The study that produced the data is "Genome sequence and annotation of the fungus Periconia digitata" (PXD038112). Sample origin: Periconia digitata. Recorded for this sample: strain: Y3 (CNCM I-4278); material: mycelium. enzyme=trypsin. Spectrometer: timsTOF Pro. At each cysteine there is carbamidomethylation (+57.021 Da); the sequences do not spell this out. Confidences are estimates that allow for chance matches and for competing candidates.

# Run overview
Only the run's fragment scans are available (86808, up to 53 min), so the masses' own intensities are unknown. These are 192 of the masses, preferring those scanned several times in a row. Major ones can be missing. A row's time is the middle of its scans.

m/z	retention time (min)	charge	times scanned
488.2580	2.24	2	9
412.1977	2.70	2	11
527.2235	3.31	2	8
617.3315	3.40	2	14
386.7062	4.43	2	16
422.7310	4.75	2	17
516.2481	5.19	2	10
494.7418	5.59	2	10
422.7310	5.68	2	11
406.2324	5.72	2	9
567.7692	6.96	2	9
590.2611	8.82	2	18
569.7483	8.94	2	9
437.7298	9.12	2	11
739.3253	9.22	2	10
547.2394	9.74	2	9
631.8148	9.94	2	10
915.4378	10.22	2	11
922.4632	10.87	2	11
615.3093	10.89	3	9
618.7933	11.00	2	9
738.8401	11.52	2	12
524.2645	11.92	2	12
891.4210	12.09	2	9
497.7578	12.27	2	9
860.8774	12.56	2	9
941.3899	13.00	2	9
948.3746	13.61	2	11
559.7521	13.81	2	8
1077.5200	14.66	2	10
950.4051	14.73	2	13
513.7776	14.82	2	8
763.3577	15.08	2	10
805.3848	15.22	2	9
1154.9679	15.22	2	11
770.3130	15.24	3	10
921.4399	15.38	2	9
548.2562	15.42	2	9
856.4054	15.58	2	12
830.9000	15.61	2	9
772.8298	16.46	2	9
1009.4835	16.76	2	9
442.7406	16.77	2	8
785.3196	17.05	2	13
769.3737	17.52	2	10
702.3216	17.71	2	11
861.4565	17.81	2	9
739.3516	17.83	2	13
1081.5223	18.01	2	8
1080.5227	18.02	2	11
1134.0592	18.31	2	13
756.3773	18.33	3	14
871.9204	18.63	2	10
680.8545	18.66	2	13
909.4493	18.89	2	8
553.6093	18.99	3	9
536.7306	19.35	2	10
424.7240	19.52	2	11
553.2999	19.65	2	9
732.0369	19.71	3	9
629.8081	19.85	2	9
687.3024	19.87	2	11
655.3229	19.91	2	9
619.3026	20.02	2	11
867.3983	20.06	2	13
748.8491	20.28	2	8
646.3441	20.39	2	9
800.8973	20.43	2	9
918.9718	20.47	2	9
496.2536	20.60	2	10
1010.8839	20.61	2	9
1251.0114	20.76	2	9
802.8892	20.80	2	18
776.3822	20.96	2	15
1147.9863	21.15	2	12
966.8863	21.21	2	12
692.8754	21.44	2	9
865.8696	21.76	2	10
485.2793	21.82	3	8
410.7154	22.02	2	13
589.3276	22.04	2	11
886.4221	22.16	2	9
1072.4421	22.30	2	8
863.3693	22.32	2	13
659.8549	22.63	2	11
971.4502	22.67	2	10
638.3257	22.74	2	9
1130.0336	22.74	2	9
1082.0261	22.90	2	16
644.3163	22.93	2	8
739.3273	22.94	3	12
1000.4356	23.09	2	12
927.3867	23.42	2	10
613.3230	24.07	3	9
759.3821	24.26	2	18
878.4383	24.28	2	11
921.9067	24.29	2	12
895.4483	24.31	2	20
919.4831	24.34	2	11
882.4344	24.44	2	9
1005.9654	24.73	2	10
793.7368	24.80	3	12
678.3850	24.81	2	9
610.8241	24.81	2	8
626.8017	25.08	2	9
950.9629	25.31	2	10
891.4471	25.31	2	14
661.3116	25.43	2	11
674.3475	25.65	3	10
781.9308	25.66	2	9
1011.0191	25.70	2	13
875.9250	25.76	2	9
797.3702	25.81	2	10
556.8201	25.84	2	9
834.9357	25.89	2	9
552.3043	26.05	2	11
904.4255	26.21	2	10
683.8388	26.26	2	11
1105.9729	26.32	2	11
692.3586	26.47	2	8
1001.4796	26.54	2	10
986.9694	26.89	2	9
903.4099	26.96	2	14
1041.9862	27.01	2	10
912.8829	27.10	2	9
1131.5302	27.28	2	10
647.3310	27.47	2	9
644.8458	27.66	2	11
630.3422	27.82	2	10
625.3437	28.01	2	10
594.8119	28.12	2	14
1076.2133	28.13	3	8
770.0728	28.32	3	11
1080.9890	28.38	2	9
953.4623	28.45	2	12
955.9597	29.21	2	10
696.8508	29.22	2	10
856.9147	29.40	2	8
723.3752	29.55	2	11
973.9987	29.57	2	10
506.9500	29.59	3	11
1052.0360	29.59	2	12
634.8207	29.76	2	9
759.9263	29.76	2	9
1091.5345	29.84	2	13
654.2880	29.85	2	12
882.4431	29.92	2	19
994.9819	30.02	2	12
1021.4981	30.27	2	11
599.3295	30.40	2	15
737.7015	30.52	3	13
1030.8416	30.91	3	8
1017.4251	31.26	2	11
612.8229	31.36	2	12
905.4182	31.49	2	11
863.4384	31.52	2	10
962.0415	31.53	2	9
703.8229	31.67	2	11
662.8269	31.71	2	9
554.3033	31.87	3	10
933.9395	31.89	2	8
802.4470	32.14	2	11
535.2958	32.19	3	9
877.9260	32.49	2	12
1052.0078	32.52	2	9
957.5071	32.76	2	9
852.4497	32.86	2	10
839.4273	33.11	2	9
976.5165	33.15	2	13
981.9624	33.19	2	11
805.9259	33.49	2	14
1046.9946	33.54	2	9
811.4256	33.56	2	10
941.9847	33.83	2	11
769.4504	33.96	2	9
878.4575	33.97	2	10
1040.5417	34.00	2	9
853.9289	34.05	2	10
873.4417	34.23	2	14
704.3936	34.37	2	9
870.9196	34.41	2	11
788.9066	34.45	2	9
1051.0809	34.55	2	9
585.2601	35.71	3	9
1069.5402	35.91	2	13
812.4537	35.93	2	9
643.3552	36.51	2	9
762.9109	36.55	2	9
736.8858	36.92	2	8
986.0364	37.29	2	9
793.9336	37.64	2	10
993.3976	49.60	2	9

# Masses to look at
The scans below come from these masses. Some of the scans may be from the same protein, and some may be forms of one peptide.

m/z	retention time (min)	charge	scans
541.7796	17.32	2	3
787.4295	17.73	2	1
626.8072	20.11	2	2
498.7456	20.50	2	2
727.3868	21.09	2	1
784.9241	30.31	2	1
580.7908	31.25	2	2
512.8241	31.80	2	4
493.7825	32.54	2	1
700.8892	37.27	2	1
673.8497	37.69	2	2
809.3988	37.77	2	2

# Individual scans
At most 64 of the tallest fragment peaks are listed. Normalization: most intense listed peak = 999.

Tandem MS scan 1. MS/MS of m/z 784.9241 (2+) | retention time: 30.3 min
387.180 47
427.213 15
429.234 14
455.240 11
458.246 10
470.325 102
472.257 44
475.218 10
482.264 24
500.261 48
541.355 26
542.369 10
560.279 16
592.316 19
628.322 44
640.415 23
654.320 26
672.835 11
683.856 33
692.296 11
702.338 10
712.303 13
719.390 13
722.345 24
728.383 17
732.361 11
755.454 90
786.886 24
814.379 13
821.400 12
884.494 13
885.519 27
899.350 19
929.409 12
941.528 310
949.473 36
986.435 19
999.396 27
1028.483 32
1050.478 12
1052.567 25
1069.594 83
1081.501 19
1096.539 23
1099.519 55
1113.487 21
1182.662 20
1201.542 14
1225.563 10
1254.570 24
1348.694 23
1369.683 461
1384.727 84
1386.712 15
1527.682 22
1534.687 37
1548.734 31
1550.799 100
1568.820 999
ID: IASDLQGEDVAPILK
Confidence: 99%
From: Importin N-terminal domain-containing protein (PDIGIT_LOCUS7020, A0A9W4UCS2)
Fragment annotation:
* 387.180 = b4
* 470.325 = y4
* 482.264 = b5-H2O
* 500.261 = b5
* 541.355 = y5
* 628.322 = b6
* 683.856 = y13-H2O 2+
* 719.390 = y14-H2O 2+
* 728.383 = y14 2+
* 755.454 = y7
* 814.379 = b8
* 884.494 = y8
* 929.409 = b9
* 941.528 = y9
* 1028.483 = b10
* 1052.567 = y10-NH3
* 1069.594 = y10
* 1081.501 = b11-H2O
* 1099.519 = b11
* 1182.662 = y11
* 1384.727 = y13

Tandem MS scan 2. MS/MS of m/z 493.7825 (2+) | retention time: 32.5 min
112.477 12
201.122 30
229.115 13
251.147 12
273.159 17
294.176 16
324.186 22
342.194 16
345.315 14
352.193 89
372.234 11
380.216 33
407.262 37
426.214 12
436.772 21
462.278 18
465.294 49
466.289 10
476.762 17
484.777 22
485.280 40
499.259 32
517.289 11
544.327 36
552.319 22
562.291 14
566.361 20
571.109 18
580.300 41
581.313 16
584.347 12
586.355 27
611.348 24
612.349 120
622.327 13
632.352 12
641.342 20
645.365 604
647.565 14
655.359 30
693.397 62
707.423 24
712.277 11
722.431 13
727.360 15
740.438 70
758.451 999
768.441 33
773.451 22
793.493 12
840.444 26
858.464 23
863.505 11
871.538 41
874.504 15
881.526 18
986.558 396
ID: DLLTHLFK
Confidence: 99%
From: Importin N-terminal domain-containing protein (PDIGIT_LOCUS7020, A0A9W4UCS2)
Fragment annotation:
* 201.122 = a2
* 229.115 = b2
* 251.147 = int HL
* 294.176 = y2
* 324.186 = b3-H2O
* 342.194 = b3
* 352.193 = int LTH
* 407.262 = y3
* 484.777 = parent-H2O 2+
* 485.280 = parent-NH3 2+
* 499.259 = int THLF
* 544.327 = y4
* 562.291 = b5-H2O
* 580.300 = b5
* 645.365 = y5
* 693.397 = b6
* 740.438 = y6-H2O
* 758.451 = y6
* 840.444 = b7
* 871.538 = y7
* 986.558 = parent

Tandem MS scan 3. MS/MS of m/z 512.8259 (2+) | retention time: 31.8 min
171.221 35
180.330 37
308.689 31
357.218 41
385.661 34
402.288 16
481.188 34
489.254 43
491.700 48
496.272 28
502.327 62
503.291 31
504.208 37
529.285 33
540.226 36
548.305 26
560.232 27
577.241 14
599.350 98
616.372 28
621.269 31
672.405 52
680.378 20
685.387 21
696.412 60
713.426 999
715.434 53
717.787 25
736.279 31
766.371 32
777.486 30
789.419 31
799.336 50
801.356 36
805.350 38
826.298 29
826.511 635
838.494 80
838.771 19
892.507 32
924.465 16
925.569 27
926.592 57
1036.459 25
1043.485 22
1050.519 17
ID: VVLPNLTLR
Confidence: 99%
From: Importin N-terminal domain-containing protein (PDIGIT_LOCUS7020, A0A9W4UCS2)
Fragment annotation:
* 308.689 = y5 2+
* 357.218 = y6 2+
* 502.327 = y4
* 599.350 = y5-NH3
* 616.372 = y5
* 696.412 = y6-NH3
* 713.426 = y6
* 826.511 = y7
* 925.569 = y8

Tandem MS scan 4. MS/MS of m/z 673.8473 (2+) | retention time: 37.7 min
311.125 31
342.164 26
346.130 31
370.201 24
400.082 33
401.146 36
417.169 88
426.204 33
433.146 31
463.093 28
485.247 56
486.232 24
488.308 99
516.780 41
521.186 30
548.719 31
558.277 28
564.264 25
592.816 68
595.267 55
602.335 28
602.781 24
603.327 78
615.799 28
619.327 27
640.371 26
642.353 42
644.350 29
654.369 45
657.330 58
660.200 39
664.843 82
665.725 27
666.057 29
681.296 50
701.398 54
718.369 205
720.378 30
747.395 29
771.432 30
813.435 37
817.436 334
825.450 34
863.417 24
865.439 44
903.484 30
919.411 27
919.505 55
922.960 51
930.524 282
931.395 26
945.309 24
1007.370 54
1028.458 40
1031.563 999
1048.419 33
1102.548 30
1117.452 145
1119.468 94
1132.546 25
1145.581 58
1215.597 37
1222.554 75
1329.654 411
ID: WETLVDDLISR
Confidence: 90%
From: Importin N-terminal domain-containing protein (PDIGIT_LOCUS7020, A0A9W4UCS2)
Fragment annotation:
* 417.169 = b3
* 488.308 = y4
* 664.843 = parent-H2O 2+
* 718.369 = y6
* 817.436 = y7
* 930.524 = y8
* 1031.563 = y9

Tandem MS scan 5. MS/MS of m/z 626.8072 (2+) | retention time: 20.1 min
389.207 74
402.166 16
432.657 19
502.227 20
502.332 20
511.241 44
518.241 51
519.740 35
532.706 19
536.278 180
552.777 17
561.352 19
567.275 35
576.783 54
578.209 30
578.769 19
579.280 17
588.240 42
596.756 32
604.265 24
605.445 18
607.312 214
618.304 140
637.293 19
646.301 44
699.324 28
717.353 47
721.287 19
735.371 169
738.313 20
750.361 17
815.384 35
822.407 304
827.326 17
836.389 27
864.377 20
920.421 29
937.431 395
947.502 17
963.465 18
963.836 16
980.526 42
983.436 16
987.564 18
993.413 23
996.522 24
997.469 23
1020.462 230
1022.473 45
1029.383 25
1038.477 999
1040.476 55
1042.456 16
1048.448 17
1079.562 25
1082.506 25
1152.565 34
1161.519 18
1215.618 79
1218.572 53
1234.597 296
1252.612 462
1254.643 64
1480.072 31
ID: TLTDSQAFVDR
Confidence: 99%
From: Importin N-terminal domain-containing protein (PDIGIT_LOCUS7020, A0A9W4UCS2)
Fragment annotation:
* 389.207 = y3
* 518.241 = b5
* 519.740 = y9 2+
* 536.278 = y4
* 567.275 = y10-H2O 2+
* 607.312 = y5
* 618.304 = parent-NH3 2+
* 646.301 = b6
* 699.324 = b7-H2O
* 717.353 = y6-H2O
* 735.371 = y6
* 822.407 = y7
* 920.421 = y8-NH3
* 937.431 = y8
* 963.465 = b9
* 1020.462 = y9-H2O
* 1038.477 = y9
* 1252.612 = parent

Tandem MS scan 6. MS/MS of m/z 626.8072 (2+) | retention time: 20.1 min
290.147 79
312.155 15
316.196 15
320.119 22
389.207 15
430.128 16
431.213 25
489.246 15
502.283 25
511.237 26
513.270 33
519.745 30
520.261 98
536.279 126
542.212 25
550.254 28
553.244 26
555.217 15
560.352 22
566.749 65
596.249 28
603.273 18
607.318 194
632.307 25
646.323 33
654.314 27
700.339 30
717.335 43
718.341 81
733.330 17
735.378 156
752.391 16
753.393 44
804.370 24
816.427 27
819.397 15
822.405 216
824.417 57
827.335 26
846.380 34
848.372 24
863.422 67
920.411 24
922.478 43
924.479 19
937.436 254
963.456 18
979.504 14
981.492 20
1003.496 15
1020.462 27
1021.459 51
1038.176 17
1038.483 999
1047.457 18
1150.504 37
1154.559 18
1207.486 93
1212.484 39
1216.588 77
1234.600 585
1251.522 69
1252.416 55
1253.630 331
The same precursor as scan 5 and at about the same time. Shared peaks include scan 5's y4, y5, y6, y7, y8, y9 and y9 2+.
ID: TLTDSQAFVDR
Confidence: 99%
From: Importin N-terminal domain-containing protein (PDIGIT_LOCUS7020, A0A9W4UCS2)
Fragment annotation:
* 290.147 = y2
* 431.213 = b4
* 511.237 = y9-NH3 2+
* 519.745 = y9 2+
* 536.279 = y4
* 607.318 = y5
* 717.335 = b7
* 735.378 = y6
* 822.405 = y7
* 920.411 = y8-NH3
* 937.436 = y8
* 1020.462 = y9-H2O
* 1021.459 = y9-NH3
* 1038.483 = y9

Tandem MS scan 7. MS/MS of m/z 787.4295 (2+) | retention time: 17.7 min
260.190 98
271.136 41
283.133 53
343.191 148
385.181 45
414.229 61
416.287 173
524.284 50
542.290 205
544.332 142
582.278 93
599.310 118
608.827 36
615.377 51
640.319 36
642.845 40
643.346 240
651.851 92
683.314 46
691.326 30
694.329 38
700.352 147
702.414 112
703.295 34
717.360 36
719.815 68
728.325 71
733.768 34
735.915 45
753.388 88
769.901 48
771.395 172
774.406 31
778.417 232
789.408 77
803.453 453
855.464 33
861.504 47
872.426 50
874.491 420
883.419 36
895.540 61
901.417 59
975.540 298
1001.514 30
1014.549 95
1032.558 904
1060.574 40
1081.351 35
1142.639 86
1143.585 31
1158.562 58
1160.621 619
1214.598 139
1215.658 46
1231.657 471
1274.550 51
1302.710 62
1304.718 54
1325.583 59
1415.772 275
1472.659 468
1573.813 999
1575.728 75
ID: SAIAAQGTATSAQGVIK
Confidence: 99%
From: Importin N-terminal domain-containing protein (PDIGIT_LOCUS7020, A0A9W4UCS2)
Fragment annotation:
* 260.190 = y2
* 271.136 = int AAQ
* 343.191 = b4
* 414.229 = b5
* 416.287 = y4
* 524.284 = b6-H2O
* 542.290 = b6
* 544.332 = y5
* 582.278 = b7-NH3
* 599.310 = b7
* 615.377 = y6
* 642.845 = y14-H2O 2+
* 643.346 = y14-NH3 2+
* 651.851 = y14 2+
* 700.352 = b8
* 702.414 = y7
* 753.388 = b9-H2O
* 771.395 = b9
* 778.417 = parent-H2O 2+
* 803.453 = y8
* 872.426 = b10
* 874.491 = y9
* 975.540 = y10
* 1014.549 = y11-H2O
* 1032.558 = y11
* 1143.585 = y12-NH3
* 1158.562 = b13
* 1160.621 = y12
* 1231.657 = y13
* 1302.710 = y14
* 1415.772 = y15

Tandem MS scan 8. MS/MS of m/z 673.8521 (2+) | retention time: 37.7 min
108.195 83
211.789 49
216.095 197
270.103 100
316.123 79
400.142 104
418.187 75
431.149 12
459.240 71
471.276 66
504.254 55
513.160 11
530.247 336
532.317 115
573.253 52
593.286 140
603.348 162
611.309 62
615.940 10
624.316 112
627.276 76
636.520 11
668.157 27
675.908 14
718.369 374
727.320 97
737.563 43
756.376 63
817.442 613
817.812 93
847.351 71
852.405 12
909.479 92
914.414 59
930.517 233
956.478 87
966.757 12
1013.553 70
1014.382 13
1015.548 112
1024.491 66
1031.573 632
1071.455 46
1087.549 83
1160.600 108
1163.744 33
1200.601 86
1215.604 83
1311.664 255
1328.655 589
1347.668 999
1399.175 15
Same precursor as scan 4 and at about the same time. Shared peaks include scan 4's y6, y7, y8 and y9.
ID: WETLVDDLISR
Confidence: 99%
From: Importin N-terminal domain-containing protein (PDIGIT_LOCUS7020, A0A9W4UCS2)
Fragment annotation:
* 316.123 = b2
* 603.348 = y5
* 611.309 = b5-H2O
* 718.369 = y6
* 817.442 = y7
* 930.517 = y8
* 1013.553 = y9-H2O
* 1031.573 = y9
* 1160.600 = y10

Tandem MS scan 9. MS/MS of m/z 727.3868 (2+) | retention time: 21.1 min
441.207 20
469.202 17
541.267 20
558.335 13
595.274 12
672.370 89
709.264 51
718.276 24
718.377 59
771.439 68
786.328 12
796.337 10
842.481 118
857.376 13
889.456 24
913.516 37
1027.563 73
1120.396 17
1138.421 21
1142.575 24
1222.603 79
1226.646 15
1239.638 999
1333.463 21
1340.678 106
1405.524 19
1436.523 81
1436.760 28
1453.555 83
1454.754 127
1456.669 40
ID: LTPDNAAVNNGVLR
Confidence: 99%
From: Importin N-terminal domain-containing protein (PDIGIT_LOCUS7020, A0A9W4UCS2)
Fragment annotation:
* 469.202 = int PDNAA
* 541.267 = b5
* 558.335 = y5
* 595.274 = b6-NH3
* 672.370 = y6
* 718.377 = parent-H2O 2+
* 771.439 = y7
* 842.481 = y8
* 913.516 = y9
* 1027.563 = y10
* 1142.575 = y11
* 1222.603 = y12-NH3
* 1239.638 = y12
* 1340.678 = y13

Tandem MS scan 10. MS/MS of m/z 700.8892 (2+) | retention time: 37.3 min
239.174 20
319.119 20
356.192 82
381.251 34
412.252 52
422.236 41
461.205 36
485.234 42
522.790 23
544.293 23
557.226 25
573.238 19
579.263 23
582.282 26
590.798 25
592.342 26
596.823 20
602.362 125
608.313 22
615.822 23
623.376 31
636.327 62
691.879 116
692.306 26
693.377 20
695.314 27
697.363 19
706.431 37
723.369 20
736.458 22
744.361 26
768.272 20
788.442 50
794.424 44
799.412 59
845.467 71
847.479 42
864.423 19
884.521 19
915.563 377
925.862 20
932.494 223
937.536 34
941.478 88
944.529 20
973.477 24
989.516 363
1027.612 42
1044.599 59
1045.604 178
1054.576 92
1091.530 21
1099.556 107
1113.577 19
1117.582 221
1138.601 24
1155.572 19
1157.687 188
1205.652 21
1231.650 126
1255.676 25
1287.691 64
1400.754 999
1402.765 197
ID: NQIEPILGIFQK at M+1
Confidence: 98%
From: Importin N-terminal domain-containing protein (PDIGIT_LOCUS7020, A0A9W4UCS2)
Fragment annotation:
* 356.192 = b3
* 422.236 = y3
* 485.234 = b4
* 582.282 = b5
* 592.342 = y5
* 691.879 = parent-NH3 2+
* 915.563 = y8
* 1044.599 = y9
* 1045.604 = y9 M+1
* 1157.687 = y10

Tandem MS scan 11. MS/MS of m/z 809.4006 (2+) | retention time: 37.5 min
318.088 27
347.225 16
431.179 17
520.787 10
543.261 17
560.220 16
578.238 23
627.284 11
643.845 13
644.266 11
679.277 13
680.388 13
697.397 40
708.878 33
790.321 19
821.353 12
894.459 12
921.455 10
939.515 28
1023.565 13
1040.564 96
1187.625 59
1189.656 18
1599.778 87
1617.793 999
ID: SDDLFTEINHVLSK
Confidence: 90%
From: Importin N-terminal domain-containing protein (PDIGIT_LOCUS7020, A0A9W4UCS2)
Fragment annotation:
* 318.088 = b3
* 347.225 = y3
* 431.179 = b4
* 520.787 = y9 2+
* 560.220 = b5-H2O
* 578.238 = b5
* 627.284 = b11-H2O 2+
* 679.277 = b6
* 697.397 = y6
* 790.321 = b7-H2O
* 939.515 = y8
* 1040.564 = y9
* 1187.625 = y10
* 1617.793 = parent

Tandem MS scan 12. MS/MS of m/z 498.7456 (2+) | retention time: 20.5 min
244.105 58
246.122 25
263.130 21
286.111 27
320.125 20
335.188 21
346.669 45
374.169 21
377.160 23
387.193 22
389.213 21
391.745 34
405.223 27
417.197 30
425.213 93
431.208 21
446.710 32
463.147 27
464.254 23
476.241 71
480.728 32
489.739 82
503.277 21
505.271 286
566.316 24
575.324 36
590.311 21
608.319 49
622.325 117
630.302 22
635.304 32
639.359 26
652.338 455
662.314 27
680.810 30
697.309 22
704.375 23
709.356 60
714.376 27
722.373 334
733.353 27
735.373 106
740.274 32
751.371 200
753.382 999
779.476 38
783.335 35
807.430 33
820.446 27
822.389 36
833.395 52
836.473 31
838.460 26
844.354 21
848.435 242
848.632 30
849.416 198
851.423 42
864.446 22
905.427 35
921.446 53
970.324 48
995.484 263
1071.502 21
ID: GWTFTTQR
Confidence: 95%
From: Importin N-terminal domain-containing protein (PDIGIT_LOCUS7020, A0A9W4UCS2)
Fragment annotation:
* 244.105 = b2
* 387.193 = y3-NH3
* 489.739 = parent-H2O 2+
* 505.271 = y4
* 635.304 = y5-NH3
* 652.338 = y5
* 735.373 = y6-H2O
* 753.382 = y6
* 822.389 = b7
* 921.446 = y7-H2O

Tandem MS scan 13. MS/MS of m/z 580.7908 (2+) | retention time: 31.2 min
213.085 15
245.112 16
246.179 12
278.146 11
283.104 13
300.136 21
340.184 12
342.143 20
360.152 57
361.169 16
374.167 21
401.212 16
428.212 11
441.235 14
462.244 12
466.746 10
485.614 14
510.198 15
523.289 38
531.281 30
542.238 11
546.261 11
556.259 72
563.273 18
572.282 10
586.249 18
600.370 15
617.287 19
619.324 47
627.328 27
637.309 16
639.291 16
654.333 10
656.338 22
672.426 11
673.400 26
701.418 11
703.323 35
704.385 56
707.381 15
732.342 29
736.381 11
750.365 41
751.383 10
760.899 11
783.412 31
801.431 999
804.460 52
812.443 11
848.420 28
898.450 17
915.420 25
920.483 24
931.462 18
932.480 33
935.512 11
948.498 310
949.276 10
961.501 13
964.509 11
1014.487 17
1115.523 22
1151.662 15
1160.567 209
ID: DPFPEITDVK
Confidence: 99%
From: Importin N-terminal domain-containing protein (PDIGIT_LOCUS7020, A0A9W4UCS2)
Fragment annotation:
* 213.085 = b2
* 246.179 = y2
* 340.184 = int PEI
* 342.143 = b3-H2O
* 360.152 = b3
* 374.167 = int FPE
* 441.235 = int PEIT
* 523.289 = y9 2+
* 556.259 = int PEITD
* 572.282 = parent-NH3 2+
* 586.249 = b5
* 704.385 = y6
* 783.412 = y7-H2O
* 801.431 = y7
* 915.420 = b8
* 931.462 = y8-NH3
* 948.498 = y8
* 1014.487 = b9

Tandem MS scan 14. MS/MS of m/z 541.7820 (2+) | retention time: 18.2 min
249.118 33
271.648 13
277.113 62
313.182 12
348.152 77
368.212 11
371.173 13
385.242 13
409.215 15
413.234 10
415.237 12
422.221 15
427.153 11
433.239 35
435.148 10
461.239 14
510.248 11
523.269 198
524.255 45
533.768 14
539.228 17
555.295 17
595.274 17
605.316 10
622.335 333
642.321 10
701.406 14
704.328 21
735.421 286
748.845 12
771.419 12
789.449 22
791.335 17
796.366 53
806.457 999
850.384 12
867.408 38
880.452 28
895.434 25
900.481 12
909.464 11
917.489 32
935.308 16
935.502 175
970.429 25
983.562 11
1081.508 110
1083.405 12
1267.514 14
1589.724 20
ID: FEALVTSTSK
Confidence: 99%
From: Importin N-terminal domain-containing protein (PDIGIT_LOCUS7020, A0A9W4UCS2)
Fragment annotation:
* 249.118 = a2
* 277.113 = b2
* 348.152 = b3
* 368.212 = y7 2+
* 385.242 = int ALVT
* 413.234 = int EALV
* 422.221 = y4
* 433.239 = a4
* 461.239 = b4
* 523.269 = y5
* 605.316 = y6-NH3
* 622.335 = y6
* 735.421 = y7
* 806.457 = y8
* 917.489 = y9-H2O
* 935.502 = y9

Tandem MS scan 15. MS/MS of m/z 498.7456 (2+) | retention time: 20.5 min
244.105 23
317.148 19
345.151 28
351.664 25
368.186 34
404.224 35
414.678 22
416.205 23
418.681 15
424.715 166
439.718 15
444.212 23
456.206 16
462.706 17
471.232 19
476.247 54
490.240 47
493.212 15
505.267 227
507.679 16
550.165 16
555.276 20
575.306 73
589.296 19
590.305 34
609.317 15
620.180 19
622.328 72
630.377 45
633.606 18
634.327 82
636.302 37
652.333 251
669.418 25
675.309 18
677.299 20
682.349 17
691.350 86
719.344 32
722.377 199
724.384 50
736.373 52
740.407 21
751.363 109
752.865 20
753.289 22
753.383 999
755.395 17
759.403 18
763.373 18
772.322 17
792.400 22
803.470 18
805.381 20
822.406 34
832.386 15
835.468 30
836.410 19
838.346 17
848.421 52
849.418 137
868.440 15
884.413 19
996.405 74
Same precursor as scan 12 and at about the same time. The peaks in common include that scan's b2, y4, y5 and y6.
ID: GWTFTTQR
Confidence: 95%
From: Importin N-terminal domain-containing protein (PDIGIT_LOCUS7020, A0A9W4UCS2)
Fragment annotation:
* 244.105 = b2
* 345.151 = b3
* 368.186 = y6-H2O 2+
* 404.224 = y3
* 505.267 = y4
* 634.327 = y5-H2O
* 652.333 = y5
* 753.383 = y6

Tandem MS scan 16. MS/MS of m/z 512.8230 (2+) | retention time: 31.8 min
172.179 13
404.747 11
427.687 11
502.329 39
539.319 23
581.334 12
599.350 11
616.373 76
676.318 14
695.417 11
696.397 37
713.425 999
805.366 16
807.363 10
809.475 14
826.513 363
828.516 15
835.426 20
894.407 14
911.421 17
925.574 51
The same precursor as scan 3 and at about the same time. Shared peaks include scan 3's y4, y5, y6, y7 and y8.
ID: VVLPNLTLR
Confidence: 99%
From: Importin N-terminal domain-containing protein (PDIGIT_LOCUS7020, A0A9W4UCS2)
Fragment annotation:
* 404.747 = y7-H2O 2+
* 502.329 = y4
* 599.350 = y5-NH3
* 616.373 = y5
* 695.417 = y6-H2O
* 696.397 = y6-NH3
* 713.425 = y6
* 809.475 = y7-NH3
* 826.513 = y7
* 925.574 = y8

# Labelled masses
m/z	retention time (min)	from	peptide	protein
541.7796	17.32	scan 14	FEALVTSTSK	Importin N-terminal domain-containing protein (A0A9W4UCS2)
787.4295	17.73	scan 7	SAIAAQGTATSAQGVIK	Importin N-terminal domain-containing protein (A0A9W4UCS2)
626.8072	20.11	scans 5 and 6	TLTDSQAFVDR	Importin N-terminal domain-containing protein (A0A9W4UCS2)
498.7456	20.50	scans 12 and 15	GWTFTTQR	Importin N-terminal domain-containing protein (A0A9W4UCS2)
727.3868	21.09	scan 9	LTPDNAAVNNGVLR	Importin N-terminal domain-containing protein (A0A9W4UCS2)
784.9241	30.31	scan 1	IASDLQGEDVAPILK	Importin N-terminal domain-containing protein (A0A9W4UCS2)
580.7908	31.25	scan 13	DPFPEITDVK	Importin N-terminal domain-containing protein (A0A9W4UCS2)
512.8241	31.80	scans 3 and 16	VVLPNLTLR	Importin N-terminal domain-containing protein (A0A9W4UCS2)
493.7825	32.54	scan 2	DLLTHLFK	Importin N-terminal domain-containing protein (A0A9W4UCS2)
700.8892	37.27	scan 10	NQIEPILGIFQK at M+1	Importin N-terminal domain-containing protein (A0A9W4UCS2)
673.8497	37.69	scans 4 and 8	WETLVDDLISR	Importin N-terminal domain-containing protein (A0A9W4UCS2)
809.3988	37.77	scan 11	SDDLFTEINHVLSK	Importin N-terminal domain-containing protein (A0A9W4UCS2)

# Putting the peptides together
- Scans 1, 2, 3, 4, 5, 6, 7, 8, 9, 10, 11, 12, 13, 14, 15 and 16: 12 peptides of Importin N-terminal domain-containing protein (PDIGIT_LOCUS7020, A0A9W4UCS2). These scans cover residues 122-146, 161-174, 341-349, 391-400, 429-445, 460-474, 545-552, 718-729, 846-856, 860-867 and 911-920 of its 959 residues.